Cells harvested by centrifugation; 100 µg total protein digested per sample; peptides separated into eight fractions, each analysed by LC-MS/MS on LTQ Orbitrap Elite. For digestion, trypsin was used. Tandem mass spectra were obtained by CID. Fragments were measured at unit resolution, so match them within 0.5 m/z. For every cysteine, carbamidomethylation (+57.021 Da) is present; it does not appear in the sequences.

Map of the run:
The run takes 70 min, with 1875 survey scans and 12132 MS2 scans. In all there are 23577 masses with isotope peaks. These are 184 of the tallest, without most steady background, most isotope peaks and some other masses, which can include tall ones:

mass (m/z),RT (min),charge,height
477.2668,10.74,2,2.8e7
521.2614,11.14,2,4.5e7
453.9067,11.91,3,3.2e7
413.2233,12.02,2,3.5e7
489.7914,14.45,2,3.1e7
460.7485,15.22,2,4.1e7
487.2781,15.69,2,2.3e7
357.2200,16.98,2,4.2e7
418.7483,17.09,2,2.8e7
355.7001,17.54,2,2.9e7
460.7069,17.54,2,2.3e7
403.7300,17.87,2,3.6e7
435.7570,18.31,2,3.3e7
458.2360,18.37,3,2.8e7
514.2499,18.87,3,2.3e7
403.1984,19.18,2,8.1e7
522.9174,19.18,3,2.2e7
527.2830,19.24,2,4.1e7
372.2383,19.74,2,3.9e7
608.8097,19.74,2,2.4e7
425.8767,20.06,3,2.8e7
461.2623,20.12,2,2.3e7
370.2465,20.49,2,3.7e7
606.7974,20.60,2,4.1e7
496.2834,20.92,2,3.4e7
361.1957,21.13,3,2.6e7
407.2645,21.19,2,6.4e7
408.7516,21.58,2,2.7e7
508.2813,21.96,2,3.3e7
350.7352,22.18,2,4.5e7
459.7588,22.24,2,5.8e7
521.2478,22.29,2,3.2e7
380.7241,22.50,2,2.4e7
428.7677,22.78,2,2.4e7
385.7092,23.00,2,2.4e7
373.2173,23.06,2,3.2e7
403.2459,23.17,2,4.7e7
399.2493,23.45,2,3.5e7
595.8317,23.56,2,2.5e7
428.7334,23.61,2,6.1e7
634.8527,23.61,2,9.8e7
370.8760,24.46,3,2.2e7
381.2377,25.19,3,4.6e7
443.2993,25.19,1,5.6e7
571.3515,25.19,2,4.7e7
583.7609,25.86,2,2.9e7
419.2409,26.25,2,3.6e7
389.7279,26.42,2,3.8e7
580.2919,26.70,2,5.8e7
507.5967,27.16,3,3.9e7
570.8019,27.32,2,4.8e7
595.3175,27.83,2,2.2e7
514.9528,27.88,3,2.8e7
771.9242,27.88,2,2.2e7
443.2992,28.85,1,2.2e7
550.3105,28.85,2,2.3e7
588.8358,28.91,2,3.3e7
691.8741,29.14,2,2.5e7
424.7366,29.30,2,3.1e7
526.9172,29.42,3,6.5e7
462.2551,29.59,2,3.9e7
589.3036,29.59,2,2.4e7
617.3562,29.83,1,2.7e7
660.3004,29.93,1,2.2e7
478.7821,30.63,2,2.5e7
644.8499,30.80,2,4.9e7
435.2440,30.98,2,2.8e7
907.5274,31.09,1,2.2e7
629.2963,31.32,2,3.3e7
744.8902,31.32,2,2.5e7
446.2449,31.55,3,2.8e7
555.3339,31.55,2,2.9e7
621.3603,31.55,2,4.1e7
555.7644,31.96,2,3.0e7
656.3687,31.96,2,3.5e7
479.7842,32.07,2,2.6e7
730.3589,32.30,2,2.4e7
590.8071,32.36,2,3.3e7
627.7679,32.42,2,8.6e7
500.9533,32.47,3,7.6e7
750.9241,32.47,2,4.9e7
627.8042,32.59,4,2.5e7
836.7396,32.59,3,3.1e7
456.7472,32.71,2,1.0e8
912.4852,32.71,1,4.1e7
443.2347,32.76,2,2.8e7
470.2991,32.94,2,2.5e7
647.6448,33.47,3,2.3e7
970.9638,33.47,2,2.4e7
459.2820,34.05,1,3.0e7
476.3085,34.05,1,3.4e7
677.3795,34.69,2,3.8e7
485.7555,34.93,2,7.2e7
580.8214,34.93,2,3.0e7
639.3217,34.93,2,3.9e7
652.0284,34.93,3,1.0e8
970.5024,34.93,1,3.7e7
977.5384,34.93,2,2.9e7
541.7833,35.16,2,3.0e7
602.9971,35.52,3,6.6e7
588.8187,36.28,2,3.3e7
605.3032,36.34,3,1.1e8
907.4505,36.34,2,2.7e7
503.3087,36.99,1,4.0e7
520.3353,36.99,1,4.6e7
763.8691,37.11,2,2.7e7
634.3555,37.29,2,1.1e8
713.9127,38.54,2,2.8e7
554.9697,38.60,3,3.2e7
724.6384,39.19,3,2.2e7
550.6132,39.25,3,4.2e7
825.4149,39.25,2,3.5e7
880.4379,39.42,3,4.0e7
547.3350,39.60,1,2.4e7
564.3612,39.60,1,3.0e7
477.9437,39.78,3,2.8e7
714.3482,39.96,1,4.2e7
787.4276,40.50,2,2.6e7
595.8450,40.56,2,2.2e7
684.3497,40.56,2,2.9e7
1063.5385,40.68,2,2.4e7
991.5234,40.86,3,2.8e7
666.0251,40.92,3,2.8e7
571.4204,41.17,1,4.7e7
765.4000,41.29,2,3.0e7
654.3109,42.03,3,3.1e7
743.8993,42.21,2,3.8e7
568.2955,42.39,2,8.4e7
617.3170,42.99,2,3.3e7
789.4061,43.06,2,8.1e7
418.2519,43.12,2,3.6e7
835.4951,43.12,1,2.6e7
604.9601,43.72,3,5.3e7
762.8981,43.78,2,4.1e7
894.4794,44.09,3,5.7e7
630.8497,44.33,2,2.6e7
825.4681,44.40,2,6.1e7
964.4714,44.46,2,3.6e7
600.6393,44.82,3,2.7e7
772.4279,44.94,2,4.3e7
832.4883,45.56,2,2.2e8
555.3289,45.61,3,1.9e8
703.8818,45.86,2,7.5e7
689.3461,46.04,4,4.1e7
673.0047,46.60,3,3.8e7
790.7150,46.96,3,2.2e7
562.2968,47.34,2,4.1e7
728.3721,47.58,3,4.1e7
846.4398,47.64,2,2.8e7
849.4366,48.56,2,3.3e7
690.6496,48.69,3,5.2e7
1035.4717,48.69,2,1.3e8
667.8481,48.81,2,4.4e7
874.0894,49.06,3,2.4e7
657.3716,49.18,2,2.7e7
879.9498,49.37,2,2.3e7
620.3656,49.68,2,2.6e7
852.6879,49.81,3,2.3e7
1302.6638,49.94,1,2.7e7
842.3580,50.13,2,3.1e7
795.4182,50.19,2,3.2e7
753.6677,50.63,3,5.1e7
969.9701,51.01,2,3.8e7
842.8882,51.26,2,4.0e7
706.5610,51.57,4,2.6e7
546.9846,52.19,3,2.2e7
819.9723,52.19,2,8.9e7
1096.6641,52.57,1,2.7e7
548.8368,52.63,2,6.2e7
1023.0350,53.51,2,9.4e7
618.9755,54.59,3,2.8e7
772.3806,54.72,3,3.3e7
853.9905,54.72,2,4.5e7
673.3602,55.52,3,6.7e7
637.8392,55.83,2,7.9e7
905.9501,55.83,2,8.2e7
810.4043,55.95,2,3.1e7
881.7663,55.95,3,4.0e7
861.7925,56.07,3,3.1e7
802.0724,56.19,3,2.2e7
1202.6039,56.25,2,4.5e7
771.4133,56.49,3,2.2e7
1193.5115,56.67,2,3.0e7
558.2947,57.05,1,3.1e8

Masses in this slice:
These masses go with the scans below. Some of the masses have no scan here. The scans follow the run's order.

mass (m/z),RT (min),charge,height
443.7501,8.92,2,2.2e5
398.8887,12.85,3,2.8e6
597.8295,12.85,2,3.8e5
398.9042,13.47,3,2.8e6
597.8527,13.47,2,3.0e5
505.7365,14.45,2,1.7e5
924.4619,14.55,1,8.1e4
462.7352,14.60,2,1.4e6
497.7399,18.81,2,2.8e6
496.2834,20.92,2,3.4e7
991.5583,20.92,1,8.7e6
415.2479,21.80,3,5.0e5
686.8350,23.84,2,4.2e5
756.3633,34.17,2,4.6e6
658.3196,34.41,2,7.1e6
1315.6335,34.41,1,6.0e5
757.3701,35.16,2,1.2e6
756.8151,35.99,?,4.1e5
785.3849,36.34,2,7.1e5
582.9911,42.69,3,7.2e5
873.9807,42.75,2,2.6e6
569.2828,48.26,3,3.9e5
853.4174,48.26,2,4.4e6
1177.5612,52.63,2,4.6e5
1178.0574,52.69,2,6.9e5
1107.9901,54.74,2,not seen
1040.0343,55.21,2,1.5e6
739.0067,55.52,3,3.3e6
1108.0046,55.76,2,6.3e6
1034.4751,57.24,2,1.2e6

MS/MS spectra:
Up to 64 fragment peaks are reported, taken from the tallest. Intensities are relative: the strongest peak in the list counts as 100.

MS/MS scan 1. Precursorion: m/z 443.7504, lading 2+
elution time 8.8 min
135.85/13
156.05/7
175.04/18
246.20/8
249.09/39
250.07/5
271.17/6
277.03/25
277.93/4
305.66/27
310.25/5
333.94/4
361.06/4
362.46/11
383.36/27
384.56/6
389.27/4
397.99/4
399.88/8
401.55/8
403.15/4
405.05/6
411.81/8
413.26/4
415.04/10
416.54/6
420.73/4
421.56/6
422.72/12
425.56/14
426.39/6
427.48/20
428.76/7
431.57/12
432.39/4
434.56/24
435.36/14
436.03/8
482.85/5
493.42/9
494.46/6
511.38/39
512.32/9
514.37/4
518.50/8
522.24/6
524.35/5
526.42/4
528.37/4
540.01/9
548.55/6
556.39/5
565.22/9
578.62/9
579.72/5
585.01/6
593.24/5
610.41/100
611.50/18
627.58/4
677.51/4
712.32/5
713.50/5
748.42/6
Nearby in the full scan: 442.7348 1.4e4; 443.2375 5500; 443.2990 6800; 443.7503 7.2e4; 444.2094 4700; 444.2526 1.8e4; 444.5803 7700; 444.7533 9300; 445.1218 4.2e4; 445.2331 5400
Proposed peptides:
1. YLVQHAR: 0.99
What each peak is: 610.41: y5; 511.38: y4; 249.09: a2; 383.36: y3; 305.66: y5²⁺; 277.03: b2; 175.04: y1; 611.50: y5+i; 362.46: y6²⁺; 512.32: y4+i; 246.20: y2; 384.56: y3+i; 712.32: b6

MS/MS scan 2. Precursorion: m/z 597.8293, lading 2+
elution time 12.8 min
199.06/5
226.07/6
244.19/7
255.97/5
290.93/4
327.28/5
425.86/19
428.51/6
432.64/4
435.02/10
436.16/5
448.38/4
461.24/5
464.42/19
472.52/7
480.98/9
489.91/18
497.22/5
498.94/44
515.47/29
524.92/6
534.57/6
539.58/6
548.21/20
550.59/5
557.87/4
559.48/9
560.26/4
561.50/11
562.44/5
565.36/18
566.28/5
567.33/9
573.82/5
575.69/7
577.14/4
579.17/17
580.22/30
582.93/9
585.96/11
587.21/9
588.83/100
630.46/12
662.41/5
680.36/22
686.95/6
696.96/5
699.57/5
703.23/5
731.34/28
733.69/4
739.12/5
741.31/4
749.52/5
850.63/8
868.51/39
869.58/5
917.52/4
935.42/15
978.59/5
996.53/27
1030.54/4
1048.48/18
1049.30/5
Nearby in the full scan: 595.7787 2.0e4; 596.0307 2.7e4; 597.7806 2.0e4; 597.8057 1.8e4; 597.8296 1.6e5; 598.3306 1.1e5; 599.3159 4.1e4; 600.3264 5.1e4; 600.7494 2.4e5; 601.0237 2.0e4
Proposed peptides:
1. VVGAHTDSPALK: 0.99
What each peak is: 588.83: precursor-H2O²⁺; 498.94: y10²⁺; 868.51: y8; 515.47: y5; 731.34: y7; 996.53: y10; 680.36: b7; 425.86: y8-H2O²⁺; 464.42: b5; 565.36: b6; 1048.48: b11; 489.91: y10-H2O²⁺; 935.42: b10; 630.46: y6; 435.02: y8²⁺; 428.51: y4; 662.41: b7-H2O; 199.06: b2; 327.28: b4; 749.52: b8-H2O; 1049.30: b11+i; 566.28: b6+i; 869.58: y8+i; 978.59: y10-H2O; 917.52: b10-H2O; 1030.54: b11-H2O

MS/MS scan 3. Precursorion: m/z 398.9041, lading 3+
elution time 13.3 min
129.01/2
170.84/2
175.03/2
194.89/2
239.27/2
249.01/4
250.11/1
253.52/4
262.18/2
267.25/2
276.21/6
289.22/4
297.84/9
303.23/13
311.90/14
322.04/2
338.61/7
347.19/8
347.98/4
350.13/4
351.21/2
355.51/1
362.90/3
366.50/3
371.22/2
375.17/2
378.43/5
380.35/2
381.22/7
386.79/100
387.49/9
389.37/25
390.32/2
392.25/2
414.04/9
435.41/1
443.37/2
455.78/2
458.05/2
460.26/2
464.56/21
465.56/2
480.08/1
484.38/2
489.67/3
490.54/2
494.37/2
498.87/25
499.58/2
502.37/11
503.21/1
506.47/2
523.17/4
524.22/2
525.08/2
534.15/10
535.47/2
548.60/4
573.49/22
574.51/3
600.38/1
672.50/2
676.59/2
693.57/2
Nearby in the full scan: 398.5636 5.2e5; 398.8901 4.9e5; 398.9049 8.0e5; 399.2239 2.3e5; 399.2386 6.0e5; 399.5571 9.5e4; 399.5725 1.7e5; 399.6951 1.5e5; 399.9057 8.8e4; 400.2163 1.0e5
Proposed peptides:
1. KAGHEVAILTR: 0.99
What each peak is: 389.37: y3; 573.49: y5; 311.90: b6²⁺; 502.37: y4; 534.15: y10²⁺; 347.19: b7²⁺; 276.21: y2; 523.17: b5; 574.51: y5+i; 262.18: b5²⁺; 484.38: y4-H2O; 672.50: y6; 460.26: b9²⁺; 390.32: y3+i; 503.21: y4+i

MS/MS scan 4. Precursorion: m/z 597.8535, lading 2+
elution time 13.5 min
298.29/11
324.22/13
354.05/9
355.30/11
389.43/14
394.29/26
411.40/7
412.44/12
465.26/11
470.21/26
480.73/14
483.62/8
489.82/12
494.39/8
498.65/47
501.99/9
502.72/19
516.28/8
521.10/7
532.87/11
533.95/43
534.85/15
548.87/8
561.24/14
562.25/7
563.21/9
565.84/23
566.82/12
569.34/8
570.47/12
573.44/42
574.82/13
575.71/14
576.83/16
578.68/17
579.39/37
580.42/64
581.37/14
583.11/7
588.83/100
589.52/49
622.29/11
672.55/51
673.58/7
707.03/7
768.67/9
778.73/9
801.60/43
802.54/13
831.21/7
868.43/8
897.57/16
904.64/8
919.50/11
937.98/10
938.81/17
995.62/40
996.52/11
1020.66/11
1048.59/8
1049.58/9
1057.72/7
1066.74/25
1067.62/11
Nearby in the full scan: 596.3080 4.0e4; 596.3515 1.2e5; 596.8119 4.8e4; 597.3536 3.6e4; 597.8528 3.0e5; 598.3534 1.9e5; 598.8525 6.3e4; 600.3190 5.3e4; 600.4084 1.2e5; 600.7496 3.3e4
The same neutral mass as scan 3, at another charge and at about the same time. Recurring here: scan 3's y3, y5, y6 and y10²⁺.
Proposed peptides:
1. KAGHEVAILTR: 0.99
What each peak is: 588.83: precursor-H2O²⁺; 672.55: y6; 498.65: y9²⁺; 533.95: y10²⁺; 801.60: y7; 573.44: y5; 995.62: y9; 394.29: b4; 1066.74: y10; 389.43: y3; 802.54: y7+i; 919.50: b9; 1020.66: b10; 1067.62: y10+i; 996.52: y9+i; 1048.59: y10-H2O; 673.58: y6+i

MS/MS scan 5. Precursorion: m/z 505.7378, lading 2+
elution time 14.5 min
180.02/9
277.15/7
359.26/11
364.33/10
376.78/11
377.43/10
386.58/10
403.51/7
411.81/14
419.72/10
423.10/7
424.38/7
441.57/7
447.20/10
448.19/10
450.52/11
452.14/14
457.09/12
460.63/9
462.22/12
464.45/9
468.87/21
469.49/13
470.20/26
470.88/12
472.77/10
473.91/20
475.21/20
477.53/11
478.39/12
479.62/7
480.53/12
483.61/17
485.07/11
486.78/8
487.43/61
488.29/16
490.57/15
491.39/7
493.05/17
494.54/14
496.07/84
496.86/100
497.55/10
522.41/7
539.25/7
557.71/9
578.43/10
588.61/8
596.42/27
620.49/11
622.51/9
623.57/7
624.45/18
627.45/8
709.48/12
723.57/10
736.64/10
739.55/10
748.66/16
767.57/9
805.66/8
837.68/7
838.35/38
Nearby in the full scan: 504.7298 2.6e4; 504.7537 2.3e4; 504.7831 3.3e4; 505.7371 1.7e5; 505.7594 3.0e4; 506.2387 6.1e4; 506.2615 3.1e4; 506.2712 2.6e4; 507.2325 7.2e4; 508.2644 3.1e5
Proposed peptides:
1. ATDVM[+15.9949]LCGK: 0.99
What each peak is: 496.86: precursor-H2O²⁺; 838.35: y7; 624.45: y5; 364.33: y3; 419.72: y7²⁺

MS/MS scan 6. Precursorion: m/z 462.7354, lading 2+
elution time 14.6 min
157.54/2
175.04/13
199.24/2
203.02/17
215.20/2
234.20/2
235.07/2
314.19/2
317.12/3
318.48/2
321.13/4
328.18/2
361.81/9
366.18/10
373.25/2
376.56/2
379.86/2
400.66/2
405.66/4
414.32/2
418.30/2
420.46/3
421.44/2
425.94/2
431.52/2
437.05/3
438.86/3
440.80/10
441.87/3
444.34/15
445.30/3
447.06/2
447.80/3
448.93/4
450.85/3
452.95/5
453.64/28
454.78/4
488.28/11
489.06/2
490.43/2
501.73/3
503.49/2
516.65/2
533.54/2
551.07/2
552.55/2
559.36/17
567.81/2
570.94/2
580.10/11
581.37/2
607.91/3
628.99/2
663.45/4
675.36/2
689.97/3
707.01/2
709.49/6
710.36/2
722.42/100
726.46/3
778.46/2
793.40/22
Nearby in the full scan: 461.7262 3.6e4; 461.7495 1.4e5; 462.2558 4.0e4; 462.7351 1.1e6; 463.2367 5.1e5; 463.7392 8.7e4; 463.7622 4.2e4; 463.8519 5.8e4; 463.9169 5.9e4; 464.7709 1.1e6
Proposed peptides:
1. MAYANGVAK: 0.99
What each peak is: 722.42: y7; 453.64: precursor-H2O²⁺; 793.40: y8; 203.02: b2; 559.36: y6; 175.04: a2; 488.28: y5; 366.18: b3; 361.81: y7²⁺; 437.05: b4; 317.12: y3

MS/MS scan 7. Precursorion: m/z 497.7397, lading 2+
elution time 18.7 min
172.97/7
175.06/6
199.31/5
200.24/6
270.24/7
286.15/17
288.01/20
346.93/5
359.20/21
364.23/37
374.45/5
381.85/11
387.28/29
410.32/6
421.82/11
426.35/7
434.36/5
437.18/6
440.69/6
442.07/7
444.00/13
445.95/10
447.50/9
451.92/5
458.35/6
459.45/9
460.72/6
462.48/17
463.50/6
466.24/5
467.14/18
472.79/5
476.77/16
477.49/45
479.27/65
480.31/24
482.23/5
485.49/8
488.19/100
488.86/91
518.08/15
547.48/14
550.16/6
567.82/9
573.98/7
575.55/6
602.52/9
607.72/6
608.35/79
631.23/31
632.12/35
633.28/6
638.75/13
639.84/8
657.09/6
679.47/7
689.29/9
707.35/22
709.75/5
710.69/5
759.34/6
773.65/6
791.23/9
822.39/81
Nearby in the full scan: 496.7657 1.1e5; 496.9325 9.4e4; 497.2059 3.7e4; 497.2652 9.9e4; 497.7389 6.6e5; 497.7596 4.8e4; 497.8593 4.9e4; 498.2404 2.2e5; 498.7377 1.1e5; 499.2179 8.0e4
Relative to scan 5, this peptide measures about 16.00 Da lighter. Shared peaks include that scan's y3. Moved by the same mass: scan 5's y5 to 608.35, y7 to 822.39.
Proposed peptides:
1. ATDVMLCGK: 0.99
What each peak is: 488.86: precursor-H2O²⁺; 822.39: y7; 608.35: y5; 477.49: y4; 364.23: y3; 631.23: b6; 387.28: b4; 707.35: y6; 359.20: a4; 288.01: b3; 462.48: y8²⁺; 518.08: b5; 791.23: b7; 270.24: b3-H2O; 172.97: b2

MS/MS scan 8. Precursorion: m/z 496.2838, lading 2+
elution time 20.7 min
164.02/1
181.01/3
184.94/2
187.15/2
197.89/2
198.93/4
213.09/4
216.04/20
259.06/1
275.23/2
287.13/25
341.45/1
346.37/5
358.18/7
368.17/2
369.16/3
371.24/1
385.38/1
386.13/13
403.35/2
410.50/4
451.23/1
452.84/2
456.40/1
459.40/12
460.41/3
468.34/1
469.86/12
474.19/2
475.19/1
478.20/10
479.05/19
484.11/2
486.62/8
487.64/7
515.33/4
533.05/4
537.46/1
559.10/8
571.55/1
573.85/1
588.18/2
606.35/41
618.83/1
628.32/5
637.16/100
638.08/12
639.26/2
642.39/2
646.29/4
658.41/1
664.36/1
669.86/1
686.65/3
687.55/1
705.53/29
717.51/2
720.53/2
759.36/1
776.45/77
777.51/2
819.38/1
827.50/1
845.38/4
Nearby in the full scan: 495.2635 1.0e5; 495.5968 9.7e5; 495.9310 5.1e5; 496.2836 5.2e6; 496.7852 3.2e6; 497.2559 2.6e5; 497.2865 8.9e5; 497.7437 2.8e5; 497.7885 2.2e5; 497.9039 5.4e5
Proposed peptides:
1. SQAVFLAQK: 0.99
What each peak is: 776.45: y7; 606.35: y5; 705.53: y6; 287.13: b3; 216.04: b2; 386.13: b4; 459.40: y4; 358.18: a4; 628.32: b6-H2O; 346.37: y3; 646.29: b6; 515.33: b5-H2O; 198.93: b2-NH3; 845.38: b8; 369.16: b4-NH3; 460.41: y4+i; 777.51: y7+i; 717.51: b7

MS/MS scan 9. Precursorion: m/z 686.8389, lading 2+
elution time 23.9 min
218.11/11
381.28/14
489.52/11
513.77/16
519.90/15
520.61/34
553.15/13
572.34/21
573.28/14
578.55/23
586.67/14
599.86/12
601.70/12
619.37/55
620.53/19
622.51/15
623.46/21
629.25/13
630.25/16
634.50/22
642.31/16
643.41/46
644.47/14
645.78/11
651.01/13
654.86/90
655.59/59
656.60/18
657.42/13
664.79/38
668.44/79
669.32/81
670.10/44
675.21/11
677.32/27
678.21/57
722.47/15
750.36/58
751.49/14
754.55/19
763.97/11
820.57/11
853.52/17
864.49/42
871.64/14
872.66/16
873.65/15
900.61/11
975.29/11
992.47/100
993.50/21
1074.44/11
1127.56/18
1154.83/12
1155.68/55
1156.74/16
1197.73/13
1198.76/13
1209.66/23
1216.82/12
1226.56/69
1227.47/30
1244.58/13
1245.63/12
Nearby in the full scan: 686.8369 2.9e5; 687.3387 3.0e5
Proposed peptides:
1. RSFEVMNQYAK: 0.99
What each peak is: 992.47: b8; 1226.56: b10; 750.36: b6; 678.21: precursor-H2O²⁺; 1155.68: b9; 619.37: b5; 864.49: b7; 520.61: b4; 1227.47: b10+i; 1209.66: b10-NH3; 623.46: y5; 993.50: b8+i; 620.53: b5+i; 754.55: y6; 853.52: y7; 1156.74: b9+i; 751.49: b6+i; 381.28: y3; 1216.82: y10; 218.11: y2

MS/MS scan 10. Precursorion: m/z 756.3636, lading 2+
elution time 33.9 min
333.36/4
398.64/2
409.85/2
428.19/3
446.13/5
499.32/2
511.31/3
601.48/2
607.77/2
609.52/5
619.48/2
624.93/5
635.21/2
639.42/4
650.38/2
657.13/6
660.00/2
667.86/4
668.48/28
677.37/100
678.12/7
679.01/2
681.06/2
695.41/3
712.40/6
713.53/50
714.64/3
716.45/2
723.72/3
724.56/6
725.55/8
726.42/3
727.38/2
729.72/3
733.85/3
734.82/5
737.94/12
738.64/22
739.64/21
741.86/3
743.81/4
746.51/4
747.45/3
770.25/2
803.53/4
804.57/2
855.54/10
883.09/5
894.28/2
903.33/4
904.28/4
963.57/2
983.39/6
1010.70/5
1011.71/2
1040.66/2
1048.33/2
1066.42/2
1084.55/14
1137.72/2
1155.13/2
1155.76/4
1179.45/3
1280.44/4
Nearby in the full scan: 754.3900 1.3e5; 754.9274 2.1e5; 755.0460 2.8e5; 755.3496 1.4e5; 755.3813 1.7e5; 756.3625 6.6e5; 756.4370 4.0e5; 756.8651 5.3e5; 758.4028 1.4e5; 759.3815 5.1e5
Proposed peptides:
1. SAPTATQMDYLTGR: 0.99
What each peak is: 677.37: y12²⁺; 668.48: y12-H2O²⁺; 1084.55: y9; 855.54: y7; 983.39: y8; 657.13: b7; 446.13: y4; 903.33: b9; 1280.44: b12; 1179.45: b11; 511.31: b6-H2O; 1048.33: b10-H2O; 770.25: b8-H2O

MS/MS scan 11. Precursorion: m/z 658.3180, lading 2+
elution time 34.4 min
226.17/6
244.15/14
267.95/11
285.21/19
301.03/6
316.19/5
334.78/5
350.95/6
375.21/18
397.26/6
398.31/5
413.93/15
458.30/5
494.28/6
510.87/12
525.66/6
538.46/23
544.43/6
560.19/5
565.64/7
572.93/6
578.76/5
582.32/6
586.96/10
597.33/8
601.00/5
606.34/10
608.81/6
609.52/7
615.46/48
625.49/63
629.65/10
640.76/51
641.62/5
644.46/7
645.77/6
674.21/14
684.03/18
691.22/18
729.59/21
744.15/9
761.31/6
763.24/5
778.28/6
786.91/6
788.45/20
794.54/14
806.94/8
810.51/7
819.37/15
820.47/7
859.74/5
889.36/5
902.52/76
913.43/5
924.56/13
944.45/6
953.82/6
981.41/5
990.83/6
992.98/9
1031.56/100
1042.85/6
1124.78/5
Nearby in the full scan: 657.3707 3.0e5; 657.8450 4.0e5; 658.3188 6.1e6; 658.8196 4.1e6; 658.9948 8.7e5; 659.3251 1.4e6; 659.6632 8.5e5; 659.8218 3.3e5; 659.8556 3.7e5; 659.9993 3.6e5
Proposed peptides:
1. NGLENYSYSLR: 0.99
What each peak is: 1031.56: y8; 902.52: y7; 625.49: y5; 538.46: y4; 788.45: y6; 285.21: b3; 375.21: y3; 691.22: b6; 674.21: b6-NH3; 924.56: b8-NH3; 761.31: b7-NH3; 778.28: b7; 397.26: b4-NH3; 572.93: y9²⁺; 913.43: a8

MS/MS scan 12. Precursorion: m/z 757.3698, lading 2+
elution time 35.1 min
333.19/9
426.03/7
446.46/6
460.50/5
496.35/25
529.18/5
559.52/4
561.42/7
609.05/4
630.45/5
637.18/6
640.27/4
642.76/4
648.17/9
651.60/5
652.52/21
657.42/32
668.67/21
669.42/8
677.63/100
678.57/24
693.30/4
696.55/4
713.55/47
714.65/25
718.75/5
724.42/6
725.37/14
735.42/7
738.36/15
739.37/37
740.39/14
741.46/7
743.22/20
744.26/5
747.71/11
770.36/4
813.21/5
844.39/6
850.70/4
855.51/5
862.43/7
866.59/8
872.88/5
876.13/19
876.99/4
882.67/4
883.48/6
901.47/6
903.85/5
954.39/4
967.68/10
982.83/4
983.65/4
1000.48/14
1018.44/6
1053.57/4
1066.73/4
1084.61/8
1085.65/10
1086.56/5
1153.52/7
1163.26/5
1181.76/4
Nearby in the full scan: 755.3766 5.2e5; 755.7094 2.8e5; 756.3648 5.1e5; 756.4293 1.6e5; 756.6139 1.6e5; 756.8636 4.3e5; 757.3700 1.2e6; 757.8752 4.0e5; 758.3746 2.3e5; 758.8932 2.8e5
Proposed peptides:
1. SAPTATQMDYLTGR picked at isotope +2: 0.99
What each peak is: 677.63: y12²⁺; 657.42: b7; 668.67: y12-H2O²⁺; 747.71: precursor-H2O²⁺; 333.19: y3; 1084.61: y9; 446.46: y4; 724.42: y6; 855.51: y7; 770.36: b8-H2O; 640.27: b7-NH3

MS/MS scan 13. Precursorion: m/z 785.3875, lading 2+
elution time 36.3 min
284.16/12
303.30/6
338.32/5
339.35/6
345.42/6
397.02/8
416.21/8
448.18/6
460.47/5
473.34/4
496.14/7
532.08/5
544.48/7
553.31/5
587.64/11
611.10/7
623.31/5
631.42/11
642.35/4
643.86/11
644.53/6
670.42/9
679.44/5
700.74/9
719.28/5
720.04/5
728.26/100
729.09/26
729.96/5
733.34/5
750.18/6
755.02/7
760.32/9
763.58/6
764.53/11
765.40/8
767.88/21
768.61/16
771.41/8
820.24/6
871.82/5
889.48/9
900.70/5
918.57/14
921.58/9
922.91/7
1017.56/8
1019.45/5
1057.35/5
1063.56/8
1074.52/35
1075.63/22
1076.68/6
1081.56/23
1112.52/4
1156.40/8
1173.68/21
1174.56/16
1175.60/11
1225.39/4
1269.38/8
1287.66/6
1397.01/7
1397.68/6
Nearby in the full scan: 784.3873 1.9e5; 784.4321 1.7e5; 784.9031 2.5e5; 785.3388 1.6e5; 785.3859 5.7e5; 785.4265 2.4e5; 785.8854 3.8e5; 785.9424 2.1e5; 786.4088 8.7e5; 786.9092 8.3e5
Proposed peptides:
1. DPAIVGQEHYDVAR: 0.99
What each peak is: 728.26: y13²⁺; 1074.52: y9; 1075.63: y9+i; 1173.68: y10; 1174.56: y10+i; 284.16: b3; 643.86: y11²⁺; 587.64: y10²⁺; 670.42: y12-H2O²⁺; 760.32: y6; 889.48: y7; 1017.56: y8; 553.31: b6; 623.31: y5; 679.44: y12²⁺

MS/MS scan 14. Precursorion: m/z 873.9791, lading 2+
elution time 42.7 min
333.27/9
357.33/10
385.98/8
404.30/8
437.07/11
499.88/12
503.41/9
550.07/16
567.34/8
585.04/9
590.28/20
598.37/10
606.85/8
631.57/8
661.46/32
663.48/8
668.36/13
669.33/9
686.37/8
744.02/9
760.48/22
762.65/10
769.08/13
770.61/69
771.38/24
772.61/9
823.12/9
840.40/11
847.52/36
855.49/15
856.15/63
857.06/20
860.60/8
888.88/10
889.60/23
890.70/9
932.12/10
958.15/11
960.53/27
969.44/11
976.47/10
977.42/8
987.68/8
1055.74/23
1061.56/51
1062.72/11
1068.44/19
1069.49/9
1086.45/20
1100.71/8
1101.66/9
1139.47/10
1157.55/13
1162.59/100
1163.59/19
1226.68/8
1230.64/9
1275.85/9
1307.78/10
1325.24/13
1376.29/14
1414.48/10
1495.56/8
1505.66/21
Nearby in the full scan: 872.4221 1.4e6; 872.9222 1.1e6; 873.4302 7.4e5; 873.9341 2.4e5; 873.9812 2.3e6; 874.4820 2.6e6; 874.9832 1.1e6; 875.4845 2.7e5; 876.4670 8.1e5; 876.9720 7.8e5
Proposed peptides:
1. QLETLTTAEVASVAVSK: 0.99
What each peak is: 1162.59: y12; 1061.56: y11; 661.46: y7; 960.53: y10; 889.60: y9; 760.48: y8; 1505.66: y15; 590.28: y6; 1086.45: b10; 1163.59: y12+i; 1068.44: b10-H2O; 668.36: b6-H2O; 1157.55: b11; 840.40: b8-H2O; 969.44: b9-H2O; 1062.72: y11+i; 1139.47: b11-H2O; 890.70: y9+i; 503.41: y5; 333.27: y3; 1275.85: y13; 404.30: y4; 686.37: b6; 987.68: b9; 567.34: b5-H2O; 385.98: y4-H2O; 1226.68: b12-H2O

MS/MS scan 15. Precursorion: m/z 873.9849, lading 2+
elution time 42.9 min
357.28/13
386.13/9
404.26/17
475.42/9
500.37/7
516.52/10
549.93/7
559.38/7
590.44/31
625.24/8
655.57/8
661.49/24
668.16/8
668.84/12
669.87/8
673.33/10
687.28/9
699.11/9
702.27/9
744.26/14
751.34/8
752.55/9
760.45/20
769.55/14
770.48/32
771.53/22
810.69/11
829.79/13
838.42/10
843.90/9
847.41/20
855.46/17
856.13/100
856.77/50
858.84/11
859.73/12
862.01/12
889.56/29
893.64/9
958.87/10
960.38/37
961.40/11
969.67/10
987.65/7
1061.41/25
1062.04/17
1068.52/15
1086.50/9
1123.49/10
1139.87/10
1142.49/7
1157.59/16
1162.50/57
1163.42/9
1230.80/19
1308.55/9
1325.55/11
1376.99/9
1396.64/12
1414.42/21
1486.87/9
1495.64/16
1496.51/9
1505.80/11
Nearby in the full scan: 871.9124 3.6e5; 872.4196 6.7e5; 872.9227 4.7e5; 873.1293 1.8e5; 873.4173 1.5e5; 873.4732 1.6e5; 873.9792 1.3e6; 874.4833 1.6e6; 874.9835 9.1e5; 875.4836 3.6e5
Same precursor as scan 14 and at about the same time. Recurring here: that scan's y6, y7, y8, y9, y10, y11, y12 and y15.
Proposed peptides:
1. QLETLTTAEVASVAVSK: 0.99
What each peak is: 1162.50: y12; 960.38: y10; 770.48: b7-NH3; 590.44: y6; 889.56: y9; 1061.41: y11; 661.49: y7; 760.45: y8; 404.26: y4; 1157.59: b11; 1068.52: b10-H2O; 769.55: b7-H2O; 1396.64: b14-H2O; 961.40: y10+i; 1505.80: y15; 1325.55: b13-H2O; 1086.50: b10; 1376.99: y14; 1163.42: y12+i; 668.16: b6-H2O; 987.65: b9

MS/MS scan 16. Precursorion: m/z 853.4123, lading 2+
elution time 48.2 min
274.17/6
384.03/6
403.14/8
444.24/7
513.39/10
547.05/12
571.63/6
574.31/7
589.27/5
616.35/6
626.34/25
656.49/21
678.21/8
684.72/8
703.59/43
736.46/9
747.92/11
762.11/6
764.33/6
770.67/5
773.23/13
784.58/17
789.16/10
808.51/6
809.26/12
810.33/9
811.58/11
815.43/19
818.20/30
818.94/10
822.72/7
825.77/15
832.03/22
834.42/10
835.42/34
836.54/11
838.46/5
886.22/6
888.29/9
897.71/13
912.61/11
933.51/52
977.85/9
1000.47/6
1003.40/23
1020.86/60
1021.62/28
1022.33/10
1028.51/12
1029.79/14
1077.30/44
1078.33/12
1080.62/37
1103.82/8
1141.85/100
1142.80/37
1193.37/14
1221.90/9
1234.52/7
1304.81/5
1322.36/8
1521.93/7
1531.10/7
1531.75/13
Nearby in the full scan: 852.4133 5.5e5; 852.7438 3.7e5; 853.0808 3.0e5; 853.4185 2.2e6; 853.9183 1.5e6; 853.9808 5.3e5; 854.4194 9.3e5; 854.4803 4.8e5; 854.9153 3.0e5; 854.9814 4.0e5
Proposed peptides:
1. ALAQELFDDPNSMVR: 0.99
What each peak is: 933.51: y8; 703.59: y6; 1080.62: y9; 818.20: y7 or y14²⁺; 626.34: b6; 1003.40: b9; 1193.37: y10; 773.23: b7; 1531.75: b14; 513.39: b5; 888.29: b8; 1322.36: y11; 1521.93: y13; 274.17: y2; 384.03: b4; 589.27: y5-NH3

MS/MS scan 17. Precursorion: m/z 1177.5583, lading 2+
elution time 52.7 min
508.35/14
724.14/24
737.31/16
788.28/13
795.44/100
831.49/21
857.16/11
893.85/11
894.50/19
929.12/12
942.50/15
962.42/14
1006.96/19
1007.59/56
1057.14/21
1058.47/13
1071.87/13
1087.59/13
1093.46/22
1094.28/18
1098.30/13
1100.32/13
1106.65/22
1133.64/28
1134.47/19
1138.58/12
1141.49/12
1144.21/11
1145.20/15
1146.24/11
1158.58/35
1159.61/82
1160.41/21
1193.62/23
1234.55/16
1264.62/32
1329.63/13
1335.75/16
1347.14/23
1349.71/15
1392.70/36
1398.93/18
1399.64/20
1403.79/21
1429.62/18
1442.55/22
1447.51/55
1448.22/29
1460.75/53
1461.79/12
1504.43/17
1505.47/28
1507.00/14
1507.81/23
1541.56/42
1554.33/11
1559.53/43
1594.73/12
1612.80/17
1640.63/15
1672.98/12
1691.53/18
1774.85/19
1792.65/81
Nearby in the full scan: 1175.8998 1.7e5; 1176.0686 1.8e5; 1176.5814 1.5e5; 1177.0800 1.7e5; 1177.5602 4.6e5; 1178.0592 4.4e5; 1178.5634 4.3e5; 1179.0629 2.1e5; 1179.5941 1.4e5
Proposed peptides:
1. LQCCPTSDGAASVIVASEDFVK: 0.99
What each peak is: 795.44: y7; 1792.65: y18; 1007.59: y9; 1460.75: b14; 1559.53: b15; 1541.56: b15-H2O; 1392.70: y14; 1264.62: y12; 724.14: y6; 1193.62: y11; 1507.81: y15; 1106.65: y10; 1442.55: b14-H2O; 1057.14: y20²⁺; 894.50: y8; 1774.85: y18-H2O; 1612.80: b16-H2O; 1335.75: y13; 962.42: b8; 508.35: y4; 1329.63: b13-H2O; 1594.73: y16; 1461.79: b14+i

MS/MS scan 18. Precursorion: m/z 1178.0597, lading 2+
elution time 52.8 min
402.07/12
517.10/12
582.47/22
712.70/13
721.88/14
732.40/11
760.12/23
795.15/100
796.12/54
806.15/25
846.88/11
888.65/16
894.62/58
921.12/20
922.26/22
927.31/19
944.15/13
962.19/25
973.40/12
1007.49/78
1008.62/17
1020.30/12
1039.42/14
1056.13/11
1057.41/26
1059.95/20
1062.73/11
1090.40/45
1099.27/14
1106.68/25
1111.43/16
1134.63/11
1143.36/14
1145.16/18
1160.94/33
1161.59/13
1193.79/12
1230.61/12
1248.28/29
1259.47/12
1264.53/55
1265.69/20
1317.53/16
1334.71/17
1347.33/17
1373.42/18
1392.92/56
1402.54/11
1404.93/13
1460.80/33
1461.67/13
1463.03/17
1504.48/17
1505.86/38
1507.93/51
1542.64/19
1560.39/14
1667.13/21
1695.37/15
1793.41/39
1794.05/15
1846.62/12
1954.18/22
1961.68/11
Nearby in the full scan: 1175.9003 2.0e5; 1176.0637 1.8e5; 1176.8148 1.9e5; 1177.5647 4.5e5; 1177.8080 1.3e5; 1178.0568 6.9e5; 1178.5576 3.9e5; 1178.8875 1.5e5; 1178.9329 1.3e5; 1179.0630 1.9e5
Proposed peptides:
1. LQCCPTSDGAASVIVASEDFVK picked at isotope +1: 0.99
What each peak is: 795.15: y7; 1007.49: y9; 894.62: y8; 1392.92: y14; 1264.53: y12; 796.12: y7+i; 1507.93: y15; 1090.40: b10; 1460.80: b14; 1248.28: b12; 1106.68: y10; 962.19: b8; 760.12: b6; 1265.69: y12+i; 1542.64: b15-NH3; 1008.62: y9+i; 1143.36: b11-H2O; 1461.67: b14+i; 1161.59: b11; 944.15: b8-H2O; 1193.79: y11; 1846.62: b18; 402.07: b3; 732.40: a6; 1961.68: b19

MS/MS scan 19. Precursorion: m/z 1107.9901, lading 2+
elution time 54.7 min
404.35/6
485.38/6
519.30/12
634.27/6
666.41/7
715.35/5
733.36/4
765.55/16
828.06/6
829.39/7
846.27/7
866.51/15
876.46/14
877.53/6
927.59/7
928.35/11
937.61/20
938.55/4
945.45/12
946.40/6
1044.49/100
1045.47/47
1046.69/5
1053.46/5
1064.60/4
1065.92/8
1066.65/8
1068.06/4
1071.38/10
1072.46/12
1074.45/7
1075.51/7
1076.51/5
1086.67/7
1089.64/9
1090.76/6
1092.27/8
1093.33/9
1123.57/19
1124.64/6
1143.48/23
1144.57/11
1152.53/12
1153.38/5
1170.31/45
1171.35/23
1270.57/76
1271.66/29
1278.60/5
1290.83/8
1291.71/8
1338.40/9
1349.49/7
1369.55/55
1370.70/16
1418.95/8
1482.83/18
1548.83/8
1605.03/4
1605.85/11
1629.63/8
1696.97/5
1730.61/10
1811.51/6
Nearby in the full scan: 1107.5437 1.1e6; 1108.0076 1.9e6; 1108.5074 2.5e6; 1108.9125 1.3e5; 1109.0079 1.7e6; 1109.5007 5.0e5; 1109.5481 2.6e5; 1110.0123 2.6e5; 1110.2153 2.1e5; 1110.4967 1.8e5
Proposed peptides:
1. APNSDTFIVFGEATMDDSAAR: 0.90
What each peak is: 1270.57: y12; 1369.55: y13; 1271.66: y12+i; 937.61: y9; 1123.57: y11; 1482.83: y14; 1370.70: y13+i; 765.55: y7; 866.51: y8; 519.30: y5; 945.45: b9; 1072.46: y20²⁺; 928.35: b9-NH3; 1730.61: y16; 1066.65: y10; 1629.63: y15; 1075.51: b10-NH3; 829.39: b8-NH3; 846.27: b8; 927.59: b9-H2O; 1074.45: b10-H2O; 1124.64: y11+i; 485.38: b5; 946.40: b9+i; 634.27: y6; 404.35: y4; 1076.51: b10-NH3+i; 1278.60: b12; 1696.97: b16; 715.35: b7-H2O; 1064.60: a10; 733.36: b7; 938.55: y9+i

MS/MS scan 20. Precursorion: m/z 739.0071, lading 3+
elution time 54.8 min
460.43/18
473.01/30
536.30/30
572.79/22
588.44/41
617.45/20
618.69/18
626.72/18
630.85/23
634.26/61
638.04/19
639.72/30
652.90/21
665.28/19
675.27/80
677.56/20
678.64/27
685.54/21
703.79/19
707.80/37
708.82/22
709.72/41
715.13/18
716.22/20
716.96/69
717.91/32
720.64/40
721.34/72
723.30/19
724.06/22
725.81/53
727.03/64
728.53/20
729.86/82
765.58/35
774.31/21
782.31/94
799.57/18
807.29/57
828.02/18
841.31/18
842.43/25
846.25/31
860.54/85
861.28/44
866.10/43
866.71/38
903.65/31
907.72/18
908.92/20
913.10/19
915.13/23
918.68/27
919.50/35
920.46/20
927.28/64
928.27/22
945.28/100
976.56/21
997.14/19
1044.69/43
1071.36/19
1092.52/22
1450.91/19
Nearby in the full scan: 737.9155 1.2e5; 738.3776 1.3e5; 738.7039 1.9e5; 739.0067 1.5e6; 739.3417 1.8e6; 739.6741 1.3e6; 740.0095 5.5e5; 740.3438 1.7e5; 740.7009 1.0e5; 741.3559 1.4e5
Same neutral mass as scan 19, at another charge and at about the same time. Shared peaks include scan 19's b8, b9 and y6.
Proposed peptides:
1. APNSDTFIVFGEATMDDSAAR: 0.90
What each peak is: 945.28: b9; 782.31: b15-H2O²⁺; 675.27: b13²⁺; 716.96: b14-H2O²⁺; 634.26: y6; 725.81: b14²⁺; 866.10: y16²⁺ or y8; 846.25: b8; 639.72: b12²⁺; 630.85: b12-H2O²⁺; 1092.52: b10; 685.54: y13²⁺; 976.56: b19-H2O²⁺; 716.22: b7-NH3; 626.72: y12-H2O²⁺

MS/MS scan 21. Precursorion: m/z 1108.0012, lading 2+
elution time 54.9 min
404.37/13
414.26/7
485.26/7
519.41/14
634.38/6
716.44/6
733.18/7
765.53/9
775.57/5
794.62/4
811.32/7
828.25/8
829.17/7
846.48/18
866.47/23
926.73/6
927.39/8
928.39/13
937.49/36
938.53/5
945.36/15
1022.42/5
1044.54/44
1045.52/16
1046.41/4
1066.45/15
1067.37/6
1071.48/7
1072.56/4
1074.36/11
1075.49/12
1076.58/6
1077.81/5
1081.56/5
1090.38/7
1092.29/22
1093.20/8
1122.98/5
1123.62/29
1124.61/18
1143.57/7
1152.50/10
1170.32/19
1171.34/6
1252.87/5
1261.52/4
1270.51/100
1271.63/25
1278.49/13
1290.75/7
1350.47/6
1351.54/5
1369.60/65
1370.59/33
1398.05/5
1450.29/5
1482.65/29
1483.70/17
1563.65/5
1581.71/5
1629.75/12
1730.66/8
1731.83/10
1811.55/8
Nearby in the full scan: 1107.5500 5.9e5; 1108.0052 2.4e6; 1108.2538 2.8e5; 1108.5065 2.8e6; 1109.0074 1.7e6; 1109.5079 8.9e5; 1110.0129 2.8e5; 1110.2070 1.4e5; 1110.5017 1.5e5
The same neutral mass as scan 20, at another charge and at about the same time. Recurring here: scan 20's b8, b9, b10 and y6.
Proposed peptides:
1. APNSDTFIVFGEATMDDSAAR: 0.99
What each peak is: 1270.51: y12; 1369.60: y13; 937.49: y9; 1370.59: y13+i; 1123.62: y11; 1482.65: y14; 1271.63: y12+i; 866.47: y8; 1092.29: b10; 846.48: b8; 1124.61: y11+i; 1483.70: y14+i; 1066.45: y10; 945.36: b9; 519.41: y5; 928.39: b9-NH3; 1278.49: b12; 404.37: y4; 1629.75: y15; 1075.49: b10-NH3; 1074.36: b10-H2O; 1731.83: y16+i; 765.53: y7; 1730.66: y16; 1093.20: b10+i; 927.39: b9-H2O; 828.25: b8-H2O; 733.18: b7; 485.26: b5; 1076.58: b10-NH3+i; 716.44: b7-NH3; 634.38: y6; 1067.37: y10+i; 1581.71: b15; 938.53: y9+i; 1563.65: b15-H2O; 1261.52: b12-NH3

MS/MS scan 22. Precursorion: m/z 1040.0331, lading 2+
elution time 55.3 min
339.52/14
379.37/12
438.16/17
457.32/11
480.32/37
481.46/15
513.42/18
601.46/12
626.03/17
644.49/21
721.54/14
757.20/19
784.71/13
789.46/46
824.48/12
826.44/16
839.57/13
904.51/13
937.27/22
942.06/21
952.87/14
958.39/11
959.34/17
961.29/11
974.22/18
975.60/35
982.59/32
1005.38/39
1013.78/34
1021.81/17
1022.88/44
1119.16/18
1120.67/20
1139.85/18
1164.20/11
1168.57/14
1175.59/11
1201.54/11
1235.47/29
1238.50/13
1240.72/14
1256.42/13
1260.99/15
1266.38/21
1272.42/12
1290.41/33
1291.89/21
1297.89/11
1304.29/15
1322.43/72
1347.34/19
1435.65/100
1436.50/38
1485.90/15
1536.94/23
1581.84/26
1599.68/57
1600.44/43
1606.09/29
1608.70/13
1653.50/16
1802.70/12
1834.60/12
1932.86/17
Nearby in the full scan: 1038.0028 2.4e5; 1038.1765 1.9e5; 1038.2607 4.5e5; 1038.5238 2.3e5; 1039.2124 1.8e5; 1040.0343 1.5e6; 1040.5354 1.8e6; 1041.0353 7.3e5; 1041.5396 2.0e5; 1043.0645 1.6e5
Proposed peptides:
1. TSSVVGILSDDTDPLVTTMK: 0.99
What each peak is: 1435.65: y13; 1322.43: y12; 1599.68: b16; 789.46: y7; 1005.38: y9; 1436.50: y13+i; 480.32: y4; 1290.41: b13; 1235.47: y11; 1581.84: b16-H2O; 644.49: b7; 1120.67: y10; 757.20: b8; 1932.86: b19; 959.34: b10; 826.44: b9-H2O; 481.46: y4+i; 904.51: y8; 379.37: y3; 1272.42: b13-H2O; 1175.59: b12

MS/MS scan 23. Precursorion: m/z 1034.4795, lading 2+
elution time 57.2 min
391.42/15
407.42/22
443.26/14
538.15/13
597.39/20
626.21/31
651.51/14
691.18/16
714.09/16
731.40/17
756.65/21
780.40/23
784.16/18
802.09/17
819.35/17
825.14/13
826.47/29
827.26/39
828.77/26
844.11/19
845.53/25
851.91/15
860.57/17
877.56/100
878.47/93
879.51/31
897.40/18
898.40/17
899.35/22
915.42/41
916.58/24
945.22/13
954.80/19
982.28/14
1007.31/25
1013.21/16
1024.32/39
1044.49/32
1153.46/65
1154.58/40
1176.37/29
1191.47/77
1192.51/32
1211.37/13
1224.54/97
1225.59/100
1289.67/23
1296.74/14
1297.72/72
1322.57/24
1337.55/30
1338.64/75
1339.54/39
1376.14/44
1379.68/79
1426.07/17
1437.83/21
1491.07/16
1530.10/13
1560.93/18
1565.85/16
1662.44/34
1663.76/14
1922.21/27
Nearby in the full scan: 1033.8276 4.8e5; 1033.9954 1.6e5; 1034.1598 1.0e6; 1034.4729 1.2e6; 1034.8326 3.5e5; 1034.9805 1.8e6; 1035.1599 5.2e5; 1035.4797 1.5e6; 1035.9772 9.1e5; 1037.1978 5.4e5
Proposed peptides:
1. GNEMAEVLAEFPELMMEK: 0.99
What each peak is: 877.56: y7; 1224.54: y10; 1191.47: b11; 1153.46: y9; 915.42: b9; 1154.58: y9+i; 1024.32: y8; 827.26: b8-NH3; 1192.51: b11+i; 1044.49: b10; 1337.55: y11; 826.47: b8-H2O; 1007.31: y8-NH3; 916.58: b9+i; 780.40: y6; 407.42: y3; 897.40: b9-H2O; 819.35: y14²⁺; 731.40: b7; 714.09: b7-NH3; 1565.85: y13; 651.51: y5; 538.15: y4

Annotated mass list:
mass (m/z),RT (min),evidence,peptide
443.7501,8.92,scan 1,YLVQHAR
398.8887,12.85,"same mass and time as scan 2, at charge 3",VVGAHTDSPALK
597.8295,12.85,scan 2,VVGAHTDSPALK
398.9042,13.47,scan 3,KAGHEVAILTR
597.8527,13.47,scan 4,KAGHEVAILTR
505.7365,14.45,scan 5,ATDVM[+15.9949]LCGK
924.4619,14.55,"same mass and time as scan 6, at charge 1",MAYANGVAK
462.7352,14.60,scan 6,MAYANGVAK
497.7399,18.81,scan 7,ATDVMLCGK
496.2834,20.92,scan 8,SQAVFLAQK
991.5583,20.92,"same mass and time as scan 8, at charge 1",SQAVFLAQK
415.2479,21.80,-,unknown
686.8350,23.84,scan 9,RSFEVMNQYAK
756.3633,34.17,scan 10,SAPTATQMDYLTGR
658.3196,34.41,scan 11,NGLENYSYSLR
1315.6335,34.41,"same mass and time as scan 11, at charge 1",NGLENYSYSLR
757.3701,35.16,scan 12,SAPTATQMDYLTGR picked at isotope +2
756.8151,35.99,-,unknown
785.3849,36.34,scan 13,DPAIVGQEHYDVAR
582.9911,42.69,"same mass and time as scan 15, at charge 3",QLETLTTAEVASVAVSK
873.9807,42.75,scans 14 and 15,QLETLTTAEVASVAVSK
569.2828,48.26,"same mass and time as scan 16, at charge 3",ALAQELFDDPNSMVR
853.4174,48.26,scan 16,ALAQELFDDPNSMVR
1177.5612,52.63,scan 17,LQCCPTSDGAASVIVASEDFVK
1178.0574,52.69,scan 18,LQCCPTSDGAASVIVASEDFVK picked at isotope +1
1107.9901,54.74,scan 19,APNSDTFIVFGEATMDDSAAR
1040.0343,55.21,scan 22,TSSVVGILSDDTDPLVTTMK
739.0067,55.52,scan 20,APNSDTFIVFGEATMDDSAAR
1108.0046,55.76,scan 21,APNSDTFIVFGEATMDDSAAR
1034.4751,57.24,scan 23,GNEMAEVLAEFPELMMEK